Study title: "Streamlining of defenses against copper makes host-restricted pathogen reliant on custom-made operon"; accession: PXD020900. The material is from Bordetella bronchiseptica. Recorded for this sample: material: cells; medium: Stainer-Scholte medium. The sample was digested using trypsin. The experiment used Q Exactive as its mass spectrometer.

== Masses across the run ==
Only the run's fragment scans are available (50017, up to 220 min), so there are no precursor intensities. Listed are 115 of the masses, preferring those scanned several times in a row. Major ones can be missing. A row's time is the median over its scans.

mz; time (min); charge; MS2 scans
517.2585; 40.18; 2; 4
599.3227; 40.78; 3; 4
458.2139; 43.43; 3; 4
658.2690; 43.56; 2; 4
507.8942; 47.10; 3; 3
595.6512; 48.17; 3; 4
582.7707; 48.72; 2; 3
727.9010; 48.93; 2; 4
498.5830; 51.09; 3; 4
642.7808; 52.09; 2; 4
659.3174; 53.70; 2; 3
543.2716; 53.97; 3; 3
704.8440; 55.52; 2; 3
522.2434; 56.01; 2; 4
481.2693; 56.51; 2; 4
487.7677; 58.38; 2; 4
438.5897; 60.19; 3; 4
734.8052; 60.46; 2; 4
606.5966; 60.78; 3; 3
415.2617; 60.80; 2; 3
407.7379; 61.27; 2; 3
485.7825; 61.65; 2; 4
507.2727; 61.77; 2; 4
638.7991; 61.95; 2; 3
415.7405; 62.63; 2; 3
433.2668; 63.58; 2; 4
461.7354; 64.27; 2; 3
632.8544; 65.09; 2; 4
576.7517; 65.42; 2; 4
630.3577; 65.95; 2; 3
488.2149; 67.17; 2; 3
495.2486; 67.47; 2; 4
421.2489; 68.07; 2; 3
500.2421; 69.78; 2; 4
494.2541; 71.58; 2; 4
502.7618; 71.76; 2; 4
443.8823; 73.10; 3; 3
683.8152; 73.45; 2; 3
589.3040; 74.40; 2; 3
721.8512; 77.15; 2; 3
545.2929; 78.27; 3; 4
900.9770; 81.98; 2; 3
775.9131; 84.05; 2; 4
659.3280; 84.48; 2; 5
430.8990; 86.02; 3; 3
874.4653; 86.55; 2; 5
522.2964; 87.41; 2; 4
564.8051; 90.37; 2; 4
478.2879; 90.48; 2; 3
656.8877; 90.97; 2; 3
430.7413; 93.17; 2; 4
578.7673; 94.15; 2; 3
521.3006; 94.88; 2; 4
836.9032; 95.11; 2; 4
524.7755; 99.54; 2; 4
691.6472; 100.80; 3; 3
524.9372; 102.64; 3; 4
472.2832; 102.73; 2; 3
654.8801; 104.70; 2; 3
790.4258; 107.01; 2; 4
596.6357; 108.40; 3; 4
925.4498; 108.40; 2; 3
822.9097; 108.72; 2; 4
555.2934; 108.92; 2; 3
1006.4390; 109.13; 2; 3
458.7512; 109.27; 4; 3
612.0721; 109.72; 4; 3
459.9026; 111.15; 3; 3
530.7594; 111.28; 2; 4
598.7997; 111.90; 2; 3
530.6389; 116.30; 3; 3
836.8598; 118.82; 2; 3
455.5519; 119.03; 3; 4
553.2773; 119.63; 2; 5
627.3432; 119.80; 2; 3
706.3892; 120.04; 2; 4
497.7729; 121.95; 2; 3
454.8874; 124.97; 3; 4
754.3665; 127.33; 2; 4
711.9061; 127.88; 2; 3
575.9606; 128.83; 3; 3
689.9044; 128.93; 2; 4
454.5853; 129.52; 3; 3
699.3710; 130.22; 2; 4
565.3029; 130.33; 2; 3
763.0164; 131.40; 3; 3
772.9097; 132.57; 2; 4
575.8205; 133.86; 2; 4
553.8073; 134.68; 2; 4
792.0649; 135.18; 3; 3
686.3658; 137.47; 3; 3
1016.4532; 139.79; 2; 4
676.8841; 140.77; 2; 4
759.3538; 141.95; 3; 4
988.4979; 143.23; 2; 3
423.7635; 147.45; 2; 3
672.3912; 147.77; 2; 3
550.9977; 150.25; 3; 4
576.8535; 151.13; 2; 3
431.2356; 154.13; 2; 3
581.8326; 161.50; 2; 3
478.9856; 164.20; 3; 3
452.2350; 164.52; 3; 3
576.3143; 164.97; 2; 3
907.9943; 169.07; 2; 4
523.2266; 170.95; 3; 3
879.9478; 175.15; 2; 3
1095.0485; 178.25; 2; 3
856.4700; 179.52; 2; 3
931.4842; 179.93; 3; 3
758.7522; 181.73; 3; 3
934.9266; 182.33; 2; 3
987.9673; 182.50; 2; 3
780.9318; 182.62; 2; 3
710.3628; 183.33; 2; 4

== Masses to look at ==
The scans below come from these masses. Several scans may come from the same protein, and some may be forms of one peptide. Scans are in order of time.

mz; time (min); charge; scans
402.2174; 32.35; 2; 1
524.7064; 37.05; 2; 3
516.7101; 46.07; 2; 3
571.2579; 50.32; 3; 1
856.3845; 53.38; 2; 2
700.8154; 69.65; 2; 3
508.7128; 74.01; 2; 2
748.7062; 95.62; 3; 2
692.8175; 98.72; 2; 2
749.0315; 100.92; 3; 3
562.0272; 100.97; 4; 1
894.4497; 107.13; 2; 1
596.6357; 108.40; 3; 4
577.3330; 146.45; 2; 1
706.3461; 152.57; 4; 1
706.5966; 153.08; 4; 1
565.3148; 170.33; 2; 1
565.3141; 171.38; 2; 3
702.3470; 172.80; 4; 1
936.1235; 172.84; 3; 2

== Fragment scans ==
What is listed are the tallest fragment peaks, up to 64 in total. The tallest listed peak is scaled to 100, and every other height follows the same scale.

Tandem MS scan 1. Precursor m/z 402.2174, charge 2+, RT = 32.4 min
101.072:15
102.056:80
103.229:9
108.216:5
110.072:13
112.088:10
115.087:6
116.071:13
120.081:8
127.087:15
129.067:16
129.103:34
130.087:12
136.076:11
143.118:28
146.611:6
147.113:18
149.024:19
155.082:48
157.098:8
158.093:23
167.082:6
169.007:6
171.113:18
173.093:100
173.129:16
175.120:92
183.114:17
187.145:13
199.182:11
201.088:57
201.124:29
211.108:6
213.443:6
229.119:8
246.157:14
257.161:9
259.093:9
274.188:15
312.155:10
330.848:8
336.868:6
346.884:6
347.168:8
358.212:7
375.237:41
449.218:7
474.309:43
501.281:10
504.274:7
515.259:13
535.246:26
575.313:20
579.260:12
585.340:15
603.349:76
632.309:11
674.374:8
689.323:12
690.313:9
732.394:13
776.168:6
Match: AEEVTVR [99%]
Ions assigned:
102.056 → Imm-E
112.088 → Imm-R-NH3
158.093 → y1-NH3
173.093 → a2
173.129 → internal VT-CO
175.120 → y1
183.114 → internal VT-H2O
201.088 → b2
201.124 → internal VT
211.108 → internal EV-H2O
229.119 → internal EV
257.161 → y2-NH3
259.093 → internal EE
274.188 → y2
358.212 → y3-NH3
375.237 → y3
474.309 → y4
585.340 → y5-H2O
603.349 → y5
732.394 → y6

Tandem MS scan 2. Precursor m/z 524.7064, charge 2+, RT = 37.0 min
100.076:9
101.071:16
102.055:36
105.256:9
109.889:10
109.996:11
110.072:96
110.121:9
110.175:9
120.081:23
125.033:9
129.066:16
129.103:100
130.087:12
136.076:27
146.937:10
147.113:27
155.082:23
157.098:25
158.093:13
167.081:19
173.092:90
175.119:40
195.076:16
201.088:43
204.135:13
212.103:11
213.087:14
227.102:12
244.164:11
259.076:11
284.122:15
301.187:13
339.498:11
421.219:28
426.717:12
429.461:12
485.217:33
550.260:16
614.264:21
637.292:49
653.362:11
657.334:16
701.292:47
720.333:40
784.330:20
Match: AEM[+15.9949]SEYM[+15.9949]R [99%]
Ions assigned:
102.055 → Imm-E
136.076 → Imm-Y
158.093 → y1-NH3
173.092 → a2
175.119 → y1
201.088 → b2
284.122 → b3-CH4SO
421.219 → y3-CH4SO
485.217 → y3
550.260 → y4-CH4SO
614.264 → y4
637.292 → y5-CH4SO
701.292 → y5
784.330 → y6-CH4SO

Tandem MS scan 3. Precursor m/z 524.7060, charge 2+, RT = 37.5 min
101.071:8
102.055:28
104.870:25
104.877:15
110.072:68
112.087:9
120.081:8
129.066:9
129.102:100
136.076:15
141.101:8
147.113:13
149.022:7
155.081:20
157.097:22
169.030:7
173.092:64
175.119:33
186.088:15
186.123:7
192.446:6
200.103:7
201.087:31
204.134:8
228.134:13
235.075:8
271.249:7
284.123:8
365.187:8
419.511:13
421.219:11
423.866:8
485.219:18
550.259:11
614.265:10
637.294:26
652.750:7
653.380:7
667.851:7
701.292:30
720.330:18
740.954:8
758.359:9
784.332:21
The same precursor as scan 2. Shared peaks include that scan's b2, y1, y3, y4 and y5.
Match: AEM[+15.9949]SEYM[+15.9949]R [99%]
Ions assigned:
102.055 → Imm-E
112.087 → Imm-R-NH3
136.076 → Imm-Y
173.092 → a2
175.119 → y1
201.087 → b2
284.123 → b3-CH4SO
421.219 → y3-CH4SO
485.219 → y3
550.259 → y4-CH4SO
614.265 → y4
637.294 → y5-CH4SO
701.292 → y5
784.332 → y6-CH4SO

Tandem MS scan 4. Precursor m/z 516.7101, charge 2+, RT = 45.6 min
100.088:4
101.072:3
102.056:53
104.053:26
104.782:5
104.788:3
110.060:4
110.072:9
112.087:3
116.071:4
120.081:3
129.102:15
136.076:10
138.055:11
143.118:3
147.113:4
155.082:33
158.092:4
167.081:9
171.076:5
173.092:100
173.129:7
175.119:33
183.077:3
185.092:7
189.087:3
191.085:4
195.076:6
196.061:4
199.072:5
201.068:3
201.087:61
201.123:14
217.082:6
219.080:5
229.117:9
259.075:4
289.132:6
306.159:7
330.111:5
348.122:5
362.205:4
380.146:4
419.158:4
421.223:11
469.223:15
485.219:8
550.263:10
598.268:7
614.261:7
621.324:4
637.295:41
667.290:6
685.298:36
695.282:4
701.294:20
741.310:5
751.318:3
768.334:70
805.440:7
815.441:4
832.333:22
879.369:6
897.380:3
Compared with scan 3, this peptide measures about 15.99 Da lighter. The peaks in common include scan 3's b2 and y1. Moved by the same mass: that scan's y3 to 469.223, y4 to 598.268, y5 to 685.298.
Match: AEM[+15.9949]SEYMR [99%]
Ions assigned:
102.056 → Imm-E
104.053 → Imm-M
112.087 → Imm-R-NH3
136.076 → Imm-Y
158.092 → y1-NH3
173.092 → a2
175.119 → y1
183.077 → b2-H2O
189.087 → internal SE-CO
199.072 → internal SE-H2O
201.087 → b2
217.082 → internal SE
289.132 → y2-NH3
306.159 → y2
330.111 → b3-H2O
348.122 → b3
380.146 → internal SEY
469.223 → y3
598.268 → y4
667.290 → y5-H2O
685.298 → y5
768.334 → y6-CH4SO
832.333 → y6
897.380 → y7-CH4SO

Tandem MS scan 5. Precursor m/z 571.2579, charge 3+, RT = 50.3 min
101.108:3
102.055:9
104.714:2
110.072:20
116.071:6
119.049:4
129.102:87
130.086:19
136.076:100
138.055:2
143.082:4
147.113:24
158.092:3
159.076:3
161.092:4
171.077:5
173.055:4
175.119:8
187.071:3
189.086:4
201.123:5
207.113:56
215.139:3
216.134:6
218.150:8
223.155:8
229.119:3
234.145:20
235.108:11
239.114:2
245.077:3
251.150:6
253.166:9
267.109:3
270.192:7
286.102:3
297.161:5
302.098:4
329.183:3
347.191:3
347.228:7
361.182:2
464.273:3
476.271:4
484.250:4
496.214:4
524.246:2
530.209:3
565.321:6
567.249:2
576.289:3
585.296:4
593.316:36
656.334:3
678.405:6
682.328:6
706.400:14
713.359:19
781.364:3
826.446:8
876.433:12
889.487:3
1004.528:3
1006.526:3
Match: AYSTDSNM[+15.9949]LGATHEAK [99%]
Ions assigned:
101.108 → Imm-K
102.055 → Imm-E
110.072 → Imm-H
129.102 → y1-H2O
130.086 → y1-NH3
136.076 → Imm-Y
147.113 → y1
161.092 → internal ST-CO
171.077 → internal ST-H2O
189.086 → internal ST
201.123 → y2-NH3
207.113 → a2
218.150 → y2
235.108 → b2
239.114 → internal TH
267.109 → internal HE
329.183 → y3-H2O
347.191 → y3
484.250 → y4
585.296 → y5
656.334 → y6
713.359 → y7
826.446 → y8

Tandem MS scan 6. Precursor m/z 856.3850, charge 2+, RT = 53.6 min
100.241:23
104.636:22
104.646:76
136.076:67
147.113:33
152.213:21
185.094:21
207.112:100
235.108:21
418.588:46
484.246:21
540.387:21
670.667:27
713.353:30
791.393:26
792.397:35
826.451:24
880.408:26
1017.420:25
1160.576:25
The same neutral mass as scan 5, in a different charge state, but 3 min later. Shared peaks include that scan's b2, y1, y4, y7 and y8.
Match: AYSTDSNM[+15.9949]LGATHEAK [90%]
Ions assigned:
136.076 → Imm-Y
147.113 → y1
207.112 → a2
235.108 → b2
484.246 → y4
713.353 → y7
826.451 → y8

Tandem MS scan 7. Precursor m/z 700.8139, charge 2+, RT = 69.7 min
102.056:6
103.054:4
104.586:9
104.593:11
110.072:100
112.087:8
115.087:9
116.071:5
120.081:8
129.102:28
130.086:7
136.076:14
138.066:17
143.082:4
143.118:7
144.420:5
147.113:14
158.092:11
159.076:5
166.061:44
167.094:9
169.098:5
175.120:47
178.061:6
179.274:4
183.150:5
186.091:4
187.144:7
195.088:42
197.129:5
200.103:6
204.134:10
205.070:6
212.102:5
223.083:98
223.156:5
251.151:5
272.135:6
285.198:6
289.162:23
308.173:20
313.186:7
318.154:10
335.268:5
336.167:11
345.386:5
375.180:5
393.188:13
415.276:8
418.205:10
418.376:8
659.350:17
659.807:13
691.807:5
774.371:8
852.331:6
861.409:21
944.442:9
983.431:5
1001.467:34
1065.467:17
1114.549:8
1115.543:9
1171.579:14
Match: [+27.9949]-HGLGM[+15.9949]SDQIENR [85%]
Ions assigned:
102.056 → Imm-E
110.072 → Imm-H
112.087 → Imm-R-NH3
138.066 → a1
158.092 → y1-NH3
166.061 → b1
175.120 → y1
195.088 → a2
205.070 → b2-H2O
223.083 → b2
272.135 → y2-NH3
289.162 → y2
308.173 → a3
318.154 → b3-H2O
336.167 → b3
375.180 → b4-H2O
393.188 → b4
418.205 → y3
659.350 → y5
691.807 → p-H2O 2+
774.371 → y6
852.331 → b8-H2O
861.409 → y7
944.442 → y8-CH4SO
983.431 → b9
1001.467 → y9-CH4SO
1065.467 → y9
1114.549 → y10-CH4SO
1115.543 → y10-CH4SO 13C
1171.579 → y11-CH4SO

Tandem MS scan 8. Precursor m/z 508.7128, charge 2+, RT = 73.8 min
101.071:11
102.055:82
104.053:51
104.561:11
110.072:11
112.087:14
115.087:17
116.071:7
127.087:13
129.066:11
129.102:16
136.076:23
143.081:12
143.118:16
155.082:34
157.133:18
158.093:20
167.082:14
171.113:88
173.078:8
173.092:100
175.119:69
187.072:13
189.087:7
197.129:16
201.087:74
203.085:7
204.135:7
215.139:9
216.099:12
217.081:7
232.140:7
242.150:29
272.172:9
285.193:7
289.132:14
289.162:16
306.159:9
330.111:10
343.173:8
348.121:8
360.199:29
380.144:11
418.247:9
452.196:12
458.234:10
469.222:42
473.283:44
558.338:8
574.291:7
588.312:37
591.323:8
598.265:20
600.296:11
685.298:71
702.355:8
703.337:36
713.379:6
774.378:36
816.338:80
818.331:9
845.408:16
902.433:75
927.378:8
Relative to scan 4, this peptide measures about 15.99 Da lighter. Shared peaks include that scan's b2, y1, y2, y3, y4 and y5. Moved by the same mass: scan 4's y6 to 816.338.
Match: AEMSEYMR [99%]
Ions assigned:
102.055 → Imm-E
104.053 → Imm-M
112.087 → Imm-R-NH3
136.076 → Imm-Y
158.093 → y1-NH3
173.092 → a2
175.119 → y1
201.087 → b2
289.132 → y2-NH3
306.159 → y2
330.111 → internal EMS-H2O
348.121 → internal EMS
380.144 → internal SEY
452.196 → y3-NH3
469.222 → y3
598.265 → y4
685.298 → y5
816.338 → y6
927.378 → y7-H2O
Apparently also in the isolation window: IGAADDLAGGR (2+), giving b2 171.113, y2 232.140, b3 242.150, y3 289.162, y4 360.199, y5 473.283, y6 588.312, y7 703.337, y8 774.378, y9 845.408, y10 902.433

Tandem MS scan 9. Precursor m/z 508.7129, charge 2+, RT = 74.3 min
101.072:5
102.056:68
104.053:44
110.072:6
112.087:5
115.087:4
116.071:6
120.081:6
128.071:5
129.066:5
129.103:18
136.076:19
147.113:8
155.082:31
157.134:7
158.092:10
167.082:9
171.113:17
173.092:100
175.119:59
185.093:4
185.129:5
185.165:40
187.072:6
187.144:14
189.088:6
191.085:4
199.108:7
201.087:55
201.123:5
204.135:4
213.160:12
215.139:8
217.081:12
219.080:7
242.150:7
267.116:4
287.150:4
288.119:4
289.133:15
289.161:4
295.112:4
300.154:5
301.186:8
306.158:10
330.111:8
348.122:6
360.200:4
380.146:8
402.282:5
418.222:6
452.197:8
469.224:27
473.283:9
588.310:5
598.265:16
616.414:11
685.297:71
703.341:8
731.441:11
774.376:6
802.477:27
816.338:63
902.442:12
The same precursor as scan 8. Shared peaks include that scan's b2, y1, y2, y3, y4, y5 and y6.
Match: AEMSEYMR [99%]
Ions assigned:
102.056 → Imm-E
104.053 → Imm-M
112.087 → Imm-R-NH3
136.076 → Imm-Y
158.092 → y1-NH3
173.092 → a2
175.119 → y1
189.088 → internal SE-CO
191.085 → internal MS-CO
201.087 → b2
217.081 → internal SE
219.080 → internal MS
267.116 → internal YM-CO
289.133 → y2-NH3
295.112 → internal YM
306.158 → y2
330.111 → internal EMS-H2O
348.122 → internal EMS
380.146 → internal SEY
452.197 → y3-NH3
469.224 → y3
598.265 → y4
685.297 → y5
816.338 → y6
Apparently also in the isolation window: VLADTLVKR (2+), giving b2 213.160, y3 402.282, y5 616.414, y6 731.441, y7 802.477

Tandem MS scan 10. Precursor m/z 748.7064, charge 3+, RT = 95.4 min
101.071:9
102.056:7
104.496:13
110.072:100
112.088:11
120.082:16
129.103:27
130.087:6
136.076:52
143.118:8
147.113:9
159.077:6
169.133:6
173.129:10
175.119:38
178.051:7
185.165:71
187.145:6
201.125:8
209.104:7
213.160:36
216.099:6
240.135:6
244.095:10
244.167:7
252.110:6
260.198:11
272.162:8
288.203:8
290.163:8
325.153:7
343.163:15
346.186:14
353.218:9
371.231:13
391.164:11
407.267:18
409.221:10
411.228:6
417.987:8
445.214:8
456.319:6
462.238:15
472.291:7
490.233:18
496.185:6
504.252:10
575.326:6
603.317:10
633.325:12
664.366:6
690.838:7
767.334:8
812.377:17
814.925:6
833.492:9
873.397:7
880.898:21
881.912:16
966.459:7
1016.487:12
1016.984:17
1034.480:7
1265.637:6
Match: LVTGIHNEDTIEQYRENGR [90%]
Ions assigned:
101.071 → Imm-Q
102.056 → Imm-E
110.072 → Imm-H
112.088 → Imm-R-NH3
136.076 → Imm-Y
159.077 → internal TG
173.129 → internal VT-CO
175.119 → y1
185.165 → a2
201.125 → internal VT
213.160 → b2
216.099 → internal NE-CO
244.095 → internal NE
252.110 → internal HN
272.162 → internal TGI
346.186 → y3
353.218 → b4-H2O
371.231 → b4
409.221 → internal TGIH
496.185 → internal HNED
633.325 → y10 2+
690.838 → y11 2+
812.377 → y13 2+
880.898 → y14 2+
1016.487 → y17 2+
1016.984 → y17 2+ 13C
1034.480 → y8-NH3
1265.637 → y10

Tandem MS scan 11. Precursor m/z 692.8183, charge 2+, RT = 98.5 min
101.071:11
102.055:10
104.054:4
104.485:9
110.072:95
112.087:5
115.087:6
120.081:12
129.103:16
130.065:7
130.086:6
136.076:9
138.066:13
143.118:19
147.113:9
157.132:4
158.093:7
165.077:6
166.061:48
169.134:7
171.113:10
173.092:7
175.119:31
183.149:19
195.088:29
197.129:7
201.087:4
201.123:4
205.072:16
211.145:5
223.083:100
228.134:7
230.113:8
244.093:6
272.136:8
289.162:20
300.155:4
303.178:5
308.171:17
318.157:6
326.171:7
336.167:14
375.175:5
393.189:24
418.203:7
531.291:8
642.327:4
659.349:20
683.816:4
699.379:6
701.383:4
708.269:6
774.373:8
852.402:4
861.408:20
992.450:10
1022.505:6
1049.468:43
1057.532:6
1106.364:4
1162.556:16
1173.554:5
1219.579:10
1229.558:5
Relative to scan 7, the neutral mass is about 15.99 Da lighter. Recurring here: scan 7's b3, b4, y1, y2, y3, y5, y6 and y7. Moved by the same mass: scan 7's y9 to 1049.468.
Match: [+27.9949]-HGLGMSDQIENR [90%]
Ions assigned:
101.071 → Imm-Q
102.055 → Imm-E
104.054 → Imm-M
110.072 → Imm-H
112.087 → Imm-R-NH3
138.066 → a1
143.118 → internal GL-CO
158.093 → y1-NH3
166.061 → b1
171.113 → internal GL
175.119 → y1
195.088 → a2
205.072 → b2-H2O
223.083 → b2
228.134 → internal GLG
244.093 → internal DQ
272.136 → y2-NH3
289.162 → y2
308.171 → a3
318.157 → b3-H2O
336.167 → b3
375.175 → b4-H2O
393.189 → b4
418.203 → y3
531.291 → y4
642.327 → y5-NH3
659.349 → y5
683.816 → p-H2O 2+
774.373 → y6
861.408 → y7
992.450 → y8
1049.468 → y9
1162.556 → y10
1219.579 → y11

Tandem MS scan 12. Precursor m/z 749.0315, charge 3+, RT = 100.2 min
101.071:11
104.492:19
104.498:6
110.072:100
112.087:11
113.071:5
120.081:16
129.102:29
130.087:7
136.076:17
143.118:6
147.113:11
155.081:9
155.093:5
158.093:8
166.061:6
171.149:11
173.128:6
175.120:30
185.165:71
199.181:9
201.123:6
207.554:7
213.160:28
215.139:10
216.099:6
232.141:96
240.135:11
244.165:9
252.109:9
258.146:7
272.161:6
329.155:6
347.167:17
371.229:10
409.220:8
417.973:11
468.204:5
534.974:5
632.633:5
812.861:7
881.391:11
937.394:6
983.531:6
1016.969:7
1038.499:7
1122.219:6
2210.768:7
Relative to scan 10, the neutral mass is about 0.98 Da heavier. Shared peaks include scan 10's b2, b4 and y1. Shifted by that mass, divided by the ion's charge: scan 10's y3 to 347.167, y13 2+ to 812.861, y14 2+ to 881.391, y17 2+ to 1016.969.
Match: LVTGIHNEDTIEQYREN[+0.9840]GR [90%]
Ions assigned:
101.071 → Imm-Q
110.072 → Imm-H
112.087 → Imm-R-NH3
136.076 → Imm-Y
158.093 → y1-NH3
173.128 → internal VT-CO
175.120 → y1
185.165 → a2
201.123 → internal VT
213.160 → b2
215.139 → internal TI
232.141 → y2
240.135 → internal VTG-H2O
252.109 → internal HN
258.146 → internal VTG
272.161 → internal TGI
329.155 → y3-H2O
347.167 → y3
371.229 → b4
409.220 → internal TGIH
812.861 → y13 2+
881.391 → y14 2+
1016.969 → y17 2+

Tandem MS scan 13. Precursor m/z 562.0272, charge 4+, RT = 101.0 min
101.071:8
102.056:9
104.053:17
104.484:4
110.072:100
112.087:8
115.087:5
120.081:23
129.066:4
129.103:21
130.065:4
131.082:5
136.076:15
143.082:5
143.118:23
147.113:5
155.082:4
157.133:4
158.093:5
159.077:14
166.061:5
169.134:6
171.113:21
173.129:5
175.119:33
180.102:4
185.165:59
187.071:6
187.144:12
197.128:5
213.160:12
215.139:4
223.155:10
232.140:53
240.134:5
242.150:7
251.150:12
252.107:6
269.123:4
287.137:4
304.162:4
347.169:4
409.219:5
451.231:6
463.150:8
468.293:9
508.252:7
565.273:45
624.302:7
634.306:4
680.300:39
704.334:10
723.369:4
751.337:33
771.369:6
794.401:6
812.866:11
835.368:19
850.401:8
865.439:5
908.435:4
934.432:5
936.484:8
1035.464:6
The same neutral mass as scan 12, in a different charge state. The peaks in common include that scan's b2, y1, y2, y3 and y13 2+.
Match: LVTGIHNEDTIEQYREN[+0.9840]GR [65%]
Ions assigned:
101.071 → Imm-Q
102.056 → Imm-E
110.072 → Imm-H
112.087 → Imm-R-NH3
136.076 → Imm-Y
158.093 → y1-NH3
175.119 → y1
185.165 → a2
213.160 → b2
232.140 → y2
347.169 → y3
409.219 → internal TGIH
812.866 → y13 2+

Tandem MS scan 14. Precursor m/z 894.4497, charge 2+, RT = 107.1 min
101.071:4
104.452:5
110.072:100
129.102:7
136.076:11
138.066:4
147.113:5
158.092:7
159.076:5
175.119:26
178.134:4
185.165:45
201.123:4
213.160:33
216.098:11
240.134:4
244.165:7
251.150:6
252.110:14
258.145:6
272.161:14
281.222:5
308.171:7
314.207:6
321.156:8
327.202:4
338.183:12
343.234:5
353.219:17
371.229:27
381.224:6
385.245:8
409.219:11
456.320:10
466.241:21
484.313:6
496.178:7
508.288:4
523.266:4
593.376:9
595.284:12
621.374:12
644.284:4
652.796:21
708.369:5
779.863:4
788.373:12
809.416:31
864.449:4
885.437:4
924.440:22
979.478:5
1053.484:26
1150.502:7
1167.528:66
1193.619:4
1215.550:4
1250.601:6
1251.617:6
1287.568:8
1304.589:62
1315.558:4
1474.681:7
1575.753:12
Relative to scan 10, this peptide measures about 456.21 Da lighter. Shared peaks include that scan's b2, b4 and y1. Shifted by that mass, divided by the ion's charge: that scan's y10 to 809.416 (y6 here), y14 2+ to 652.796 (y10 2+ here), y17 2+ to 788.373 (y13 2+ here).
Match: LVTGIHNEDTIEQYR [99%]
Ions assigned:
101.071 → Imm-Q
110.072 → Imm-H
136.076 → Imm-Y
158.092 → y1-NH3
159.076 → internal TG
175.119 → y1
185.165 → a2
201.123 → internal VT
213.160 → b2
240.134 → internal VTG-H2O
251.150 → internal IH
252.110 → internal HN
258.145 → internal VTG
272.161 → internal TGI
308.171 → internal GIH
314.207 → b3
321.156 → y2-NH3
338.183 → y2
343.234 → a4
353.219 → b4-H2O
371.229 → b4
409.219 → internal TGIH
456.320 → a5
466.241 → y3
484.313 → b5
496.178 → internal HNED
593.376 → a6
595.284 → y4
621.374 → b6
644.284 → y10-NH3 2+
652.796 → y10 2+
708.369 → y5
779.863 → y13-NH3 2+
788.373 → y13 2+
809.416 → y6
885.437 → p-H2O 2+
924.440 → y7
979.478 → b9
1053.484 → y8
1150.502 → y9-NH3
1167.528 → y9
1193.619 → b11
1287.568 → y10-NH3
1304.589 → y10
1474.681 → y12
1575.753 → y13

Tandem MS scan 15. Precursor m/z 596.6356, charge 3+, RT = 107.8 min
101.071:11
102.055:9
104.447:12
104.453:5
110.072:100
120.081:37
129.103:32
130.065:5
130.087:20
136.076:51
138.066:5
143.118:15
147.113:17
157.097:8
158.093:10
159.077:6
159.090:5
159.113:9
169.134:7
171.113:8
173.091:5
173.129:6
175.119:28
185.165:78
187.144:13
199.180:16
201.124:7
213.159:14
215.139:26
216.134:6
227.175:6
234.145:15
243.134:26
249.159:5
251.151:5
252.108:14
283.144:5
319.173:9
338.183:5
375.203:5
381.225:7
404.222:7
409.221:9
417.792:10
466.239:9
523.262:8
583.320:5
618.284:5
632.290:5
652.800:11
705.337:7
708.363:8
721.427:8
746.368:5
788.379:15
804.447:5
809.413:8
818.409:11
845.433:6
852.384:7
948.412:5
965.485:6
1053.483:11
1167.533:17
Same neutral mass as scan 14, in a different charge state. Shared peaks include scan 14's y2, y3, y5, y6, y8, y9, y10 2+ and y13 2+.
Match: LVTGIHNEDTIEQYR [99%]
Ions assigned:
101.071 → Imm-Q
102.055 → Imm-E
110.072 → Imm-H
136.076 → Imm-Y
143.118 → internal GI-CO
158.093 → y1-NH3
159.077 → internal TG
171.113 → internal GI
173.129 → internal VT-CO
175.119 → y1
185.165 → a2
187.144 → internal TI-CO
201.124 → internal VT
213.159 → b2
215.139 → internal TI
243.134 → internal IE
251.151 → internal IH
252.108 → internal HN
338.183 → y2
409.221 → internal TGIH
466.239 → y3
652.800 → y10 2+
708.363 → y5
788.379 → y13 2+
809.413 → y6
1053.483 → y8
1167.533 → y9

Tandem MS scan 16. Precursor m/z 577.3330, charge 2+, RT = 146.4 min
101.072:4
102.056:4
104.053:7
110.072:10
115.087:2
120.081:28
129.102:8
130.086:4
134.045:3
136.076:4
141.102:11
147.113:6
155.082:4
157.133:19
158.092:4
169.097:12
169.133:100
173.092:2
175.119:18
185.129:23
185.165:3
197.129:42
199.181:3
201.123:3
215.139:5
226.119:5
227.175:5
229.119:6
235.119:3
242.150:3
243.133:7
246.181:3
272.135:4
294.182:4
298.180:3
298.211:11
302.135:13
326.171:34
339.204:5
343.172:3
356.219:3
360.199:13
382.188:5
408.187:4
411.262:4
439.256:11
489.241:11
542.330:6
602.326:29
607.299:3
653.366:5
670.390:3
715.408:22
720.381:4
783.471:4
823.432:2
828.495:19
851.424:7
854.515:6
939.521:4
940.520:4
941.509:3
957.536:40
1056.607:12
Match: PVELLLEANR [99%]
Ions assigned:
102.056 → Imm-E
158.092 → y1-NH3
169.133 → a2
175.119 → y1
197.129 → b2
199.181 → internal LL-CO
201.123 → internal VE-CO
215.139 → internal EL-CO
227.175 → internal LL
229.119 → internal VE
243.133 → internal EL
272.135 → y2-NH3
326.171 → b3
343.172 → y3-NH3
356.219 → internal ELL
360.199 → y3
411.262 → a4
439.256 → b4
489.241 → y4
602.326 → y5
715.408 → y6
828.495 → y7
939.521 → y8-H2O
940.520 → y8-H2O 13C
957.536 → y8
1056.607 → y9

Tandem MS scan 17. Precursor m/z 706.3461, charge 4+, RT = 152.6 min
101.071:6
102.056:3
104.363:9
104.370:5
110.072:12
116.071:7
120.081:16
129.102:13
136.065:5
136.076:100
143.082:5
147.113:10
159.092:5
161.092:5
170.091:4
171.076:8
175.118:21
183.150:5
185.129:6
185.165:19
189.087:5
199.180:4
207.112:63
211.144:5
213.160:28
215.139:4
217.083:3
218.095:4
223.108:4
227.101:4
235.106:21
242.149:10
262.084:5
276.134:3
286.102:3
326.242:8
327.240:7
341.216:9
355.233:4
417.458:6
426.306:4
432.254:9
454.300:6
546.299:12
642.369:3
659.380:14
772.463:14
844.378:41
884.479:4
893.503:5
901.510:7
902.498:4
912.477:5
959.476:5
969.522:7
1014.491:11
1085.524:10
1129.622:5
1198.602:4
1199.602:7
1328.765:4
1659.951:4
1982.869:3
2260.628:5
Match: AYSTDSNM[+15.9949]LGATHEAKDLELLNSGIR [90%]
Ions assigned:
102.056 → Imm-E
110.072 → Imm-H
136.076 → Imm-Y
161.092 → internal ST-CO
171.076 → internal ST-H2O
175.118 → y1
189.087 → internal ST
207.112 → a2
235.106 → b2
242.149 → internal LGA
262.084 → internal NM[+15.9949]
341.216 → internal LLN
432.254 → y4
546.299 → y5
659.380 → y6
772.463 → y7
884.479 → y8-NH3
901.510 → y8
912.477 → y17 2+
1129.622 → y10
Apparently also in the isolation window: VLLAGLPEAEQDR (2+), giving b2 213.160, b3 326.242, b5 454.300, y7 844.378, y11 1198.602

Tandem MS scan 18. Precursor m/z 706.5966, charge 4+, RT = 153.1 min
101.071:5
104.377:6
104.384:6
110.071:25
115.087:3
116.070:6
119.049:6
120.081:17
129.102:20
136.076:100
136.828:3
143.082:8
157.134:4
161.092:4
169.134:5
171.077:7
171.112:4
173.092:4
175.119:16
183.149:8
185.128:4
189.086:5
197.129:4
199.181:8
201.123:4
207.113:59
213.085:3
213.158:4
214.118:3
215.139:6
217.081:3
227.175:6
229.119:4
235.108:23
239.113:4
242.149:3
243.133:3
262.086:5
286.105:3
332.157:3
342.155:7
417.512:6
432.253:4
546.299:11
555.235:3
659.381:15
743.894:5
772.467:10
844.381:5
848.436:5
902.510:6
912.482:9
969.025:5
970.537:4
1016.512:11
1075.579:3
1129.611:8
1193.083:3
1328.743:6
Match: AYSTDSNM[+15.9949]LGATHEAKDLELLNSGIR isolated at M+1 [85%]
Ions assigned:
110.071 → Imm-H
136.076 → Imm-Y
161.092 → internal ST-CO
171.077 → internal ST-H2O
171.112 → internal LG
173.092 → internal AT
175.119 → y1
189.086 → internal ST
199.181 → internal LL-CO
201.123 → internal DL-CO
207.113 → a2
215.139 → internal LE-CO
217.081 → internal TD
227.175 → internal LL
229.119 → internal DL
235.108 → b2
239.113 → internal TH
242.149 → internal LGA
243.133 → internal LE
262.086 → internal NM[+15.9949]
432.253 → y4
546.299 → y5
659.381 → y6
772.467 → y7
912.482 → y17 2+
969.025 → y18 2+
1129.611 → y10
1328.743 → y12

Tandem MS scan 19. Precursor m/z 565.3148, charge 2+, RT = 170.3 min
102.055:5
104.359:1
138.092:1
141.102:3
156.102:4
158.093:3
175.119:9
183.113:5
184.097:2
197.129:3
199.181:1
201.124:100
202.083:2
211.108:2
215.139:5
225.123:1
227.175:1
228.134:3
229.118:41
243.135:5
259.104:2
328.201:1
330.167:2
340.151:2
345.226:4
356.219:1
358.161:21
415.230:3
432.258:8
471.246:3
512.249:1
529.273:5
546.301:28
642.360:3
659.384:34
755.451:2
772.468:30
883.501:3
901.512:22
Compared with scan 17, the neutral mass is about 1692.74 Da lighter. The peaks in common include scan 17's y1, y4, y5, y6, y7 and y8.
Match: DLELLNSGIR [99%]
Ions assigned:
102.055 → Imm-E
158.093 → y1-NH3
175.119 → y1
199.181 → internal LL-CO
201.124 → a2
202.083 → internal NS
211.108 → b2-H2O
215.139 → internal LE-CO
225.123 → internal LE-H2O
227.175 → internal LL
228.134 → internal LN
229.118 → b2
243.135 → internal LE
259.104 → internal NSG
328.201 → y3-NH3
330.167 → a3
340.151 → b3-H2O
345.226 → y3
356.219 → internal LEL
358.161 → b3
415.230 → y4-NH3
432.258 → y4
471.246 → b4
529.273 → y5-NH3
546.301 → y5
642.360 → y6-NH3
659.384 → y6
755.451 → y7-NH3
772.468 → y7
883.501 → y8-H2O
901.512 → y8

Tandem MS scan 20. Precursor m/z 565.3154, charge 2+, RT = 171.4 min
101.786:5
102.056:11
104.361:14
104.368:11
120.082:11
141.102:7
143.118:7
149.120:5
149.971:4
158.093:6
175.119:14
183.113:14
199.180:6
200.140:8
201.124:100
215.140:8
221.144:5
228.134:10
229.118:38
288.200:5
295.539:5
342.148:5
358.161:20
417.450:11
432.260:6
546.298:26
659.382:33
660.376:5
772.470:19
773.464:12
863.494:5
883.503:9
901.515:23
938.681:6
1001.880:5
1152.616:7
Same precursor as scan 19. The peaks in common include scan 19's b2, b3, y1, y4, y5, y6, y7 and y8.
Match: DLELLNSGIR [99%]
Ions assigned:
102.056 → Imm-E
158.093 → y1-NH3
175.119 → y1
200.140 → internal LN-CO
201.124 → a2
228.134 → internal LN
229.118 → b2
288.200 → y2
358.161 → b3
432.260 → y4
546.298 → y5
659.382 → y6
772.470 → y7
883.503 → y8-H2O
901.515 → y8

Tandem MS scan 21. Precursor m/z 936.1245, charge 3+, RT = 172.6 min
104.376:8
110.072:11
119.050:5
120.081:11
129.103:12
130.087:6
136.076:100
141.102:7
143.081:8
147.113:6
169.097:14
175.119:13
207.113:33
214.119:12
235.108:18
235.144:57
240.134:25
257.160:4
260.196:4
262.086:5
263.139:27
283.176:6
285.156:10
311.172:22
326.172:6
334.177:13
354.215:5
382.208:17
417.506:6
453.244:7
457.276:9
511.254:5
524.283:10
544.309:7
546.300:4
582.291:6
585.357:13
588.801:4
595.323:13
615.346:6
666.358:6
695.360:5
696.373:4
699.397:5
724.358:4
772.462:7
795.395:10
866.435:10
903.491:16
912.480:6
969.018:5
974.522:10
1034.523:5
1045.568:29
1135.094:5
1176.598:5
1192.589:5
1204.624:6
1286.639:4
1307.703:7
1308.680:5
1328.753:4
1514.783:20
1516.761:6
Relative to scan 17, this peptide measures about 16.00 Da lighter. Recurring here: scan 17's b2, y1, y5, y7 and y17 2+.
Match: AYSTDSNMLGATHEAKDLELLNSGIR [90%]
Ions assigned:
110.072 → Imm-H
136.076 → Imm-Y
175.119 → y1
207.113 → a2
235.108 → b2
546.300 → y5
772.462 → y7
903.491 → y17-H2O 2+
912.480 → y17 2+
969.018 → y18 2+
1135.094 → y21 2+
1192.589 → y22 2+
1286.639 → y24 2+
1328.753 → y12

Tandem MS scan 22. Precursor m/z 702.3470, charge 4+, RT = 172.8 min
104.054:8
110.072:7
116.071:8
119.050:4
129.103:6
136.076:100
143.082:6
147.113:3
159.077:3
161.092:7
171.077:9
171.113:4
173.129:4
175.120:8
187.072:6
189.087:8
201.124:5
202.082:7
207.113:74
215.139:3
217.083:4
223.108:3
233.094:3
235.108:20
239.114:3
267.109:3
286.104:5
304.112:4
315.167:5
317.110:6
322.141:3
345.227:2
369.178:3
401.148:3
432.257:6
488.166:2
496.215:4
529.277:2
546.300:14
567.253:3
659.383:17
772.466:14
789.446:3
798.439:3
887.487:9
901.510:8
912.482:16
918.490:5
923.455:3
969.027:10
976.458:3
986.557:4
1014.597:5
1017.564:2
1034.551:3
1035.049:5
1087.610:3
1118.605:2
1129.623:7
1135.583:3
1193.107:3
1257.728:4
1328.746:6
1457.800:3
The same neutral mass as scan 21, at another charge and at about the same time. Recurring here: that scan's b2, y1, y5, y7, y12, y17 2+ and y18 2+.
Match: AYSTDSNMLGATHEAKDLELLNSGIR [99%]
Ions assigned:
104.054 → Imm-M
110.072 → Imm-H
136.076 → Imm-Y
161.092 → internal ST-CO
171.077 → internal ST-H2O
171.113 → internal LG
175.120 → y1
189.087 → internal ST
202.082 → internal SN
207.113 → a2
217.083 → internal TD
235.108 → b2
239.114 → internal TH
267.109 → internal HE
286.104 → internal STD-H2O
304.112 → internal STD
315.167 → internal AKD
317.110 → internal DSN
322.141 → b3
345.227 → y3
432.257 → y4
529.277 → y5-NH3
546.300 → y5
659.383 → y6
772.466 → y7
901.510 → y8
912.482 → y17 2+
969.027 → y18 2+
1014.597 → y9
1034.551 → y19 2+
1035.049 → y19 2+ 13C
1129.623 → y10
1257.728 → y11
1328.746 → y12
1457.800 → y13

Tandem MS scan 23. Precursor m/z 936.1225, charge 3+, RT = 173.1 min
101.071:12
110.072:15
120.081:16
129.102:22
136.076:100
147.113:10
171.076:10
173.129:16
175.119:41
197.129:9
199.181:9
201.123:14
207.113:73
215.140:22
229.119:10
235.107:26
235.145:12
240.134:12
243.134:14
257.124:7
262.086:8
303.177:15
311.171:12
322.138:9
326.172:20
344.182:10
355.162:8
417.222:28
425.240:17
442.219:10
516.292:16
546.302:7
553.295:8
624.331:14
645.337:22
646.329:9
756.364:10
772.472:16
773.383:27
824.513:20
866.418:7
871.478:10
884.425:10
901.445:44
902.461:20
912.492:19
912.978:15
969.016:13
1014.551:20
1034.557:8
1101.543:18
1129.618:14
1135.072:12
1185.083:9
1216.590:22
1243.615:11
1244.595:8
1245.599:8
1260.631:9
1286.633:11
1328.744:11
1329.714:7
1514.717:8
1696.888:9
The same precursor as scan 21. Recurring here: scan 21's y1, y5, y7, y12, y17 2+, y18 2+, y21 2+ and y24 2+.
Match: AYSTDSNMLGATHEAKDLELLNSGIR [90%]
Ions assigned:
110.072 → Imm-H
136.076 → Imm-Y
175.119 → y1
207.113 → a2
235.107 → b2
322.138 → b3
546.302 → y5
772.472 → y7
912.492 → y17 2+
969.016 → y18 2+
1034.557 → y19 2+
1129.618 → y10
1135.072 → y21 2+
1286.633 → y24 2+
1328.744 → y12

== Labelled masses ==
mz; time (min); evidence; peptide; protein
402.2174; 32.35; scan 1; AEEVTVR; argG
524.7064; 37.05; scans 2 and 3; AEM[+15.9949]SEYM[+15.9949]R; argG
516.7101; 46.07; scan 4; AEM[+15.9949]SEYMR; argG
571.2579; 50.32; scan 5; AYSTDSNM[+15.9949]LGATHEAK; argG
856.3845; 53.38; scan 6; AYSTDSNM[+15.9949]LGATHEAK; argG
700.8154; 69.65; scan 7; [+27.9949]-HGLGM[+15.9949]SDQIENR; argG
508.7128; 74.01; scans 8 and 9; AEMSEYMR; argG
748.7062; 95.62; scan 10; LVTGIHNEDTIEQYRENGR; argG
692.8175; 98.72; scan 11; [+27.9949]-HGLGMSDQIENR; argG
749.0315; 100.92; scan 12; LVTGIHNEDTIEQYREN[+0.9840]GR; argG
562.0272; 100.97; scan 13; LVTGIHNEDTIEQYREN[+0.9840]GR (uncertain); argG, if the peptide is right
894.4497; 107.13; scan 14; LVTGIHNEDTIEQYR; argG
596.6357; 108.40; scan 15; LVTGIHNEDTIEQYR; argG
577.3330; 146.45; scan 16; PVELLLEANR; argG
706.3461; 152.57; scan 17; AYSTDSNM[+15.9949]LGATHEAKDLELLNSGIR; argG
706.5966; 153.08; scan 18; AYSTDSNM[+15.9949]LGATHEAKDLELLNSGIR isolated at M+1; argG
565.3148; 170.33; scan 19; DLELLNSGIR; argG
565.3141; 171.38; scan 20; DLELLNSGIR; argG
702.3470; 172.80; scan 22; AYSTDSNMLGATHEAKDLELLNSGIR; argG
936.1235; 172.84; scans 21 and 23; AYSTDSNMLGATHEAKDLELLNSGIR; argG

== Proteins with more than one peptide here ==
- Scans 1, 2, 3, 4, 5, 6, 7, 8, 9, 10, 11, 12, 14, 15, 16, 17, 18, 19, 20, 21, 22 and 23: 9 peptides of Argininosuccinate synthase (argG, Q7WKW7). These scans cover residues 170-177, 190-215, 234-240, 257-266, 271-282 and 307-325 of its 445 residues. Scan 13 may belong here too.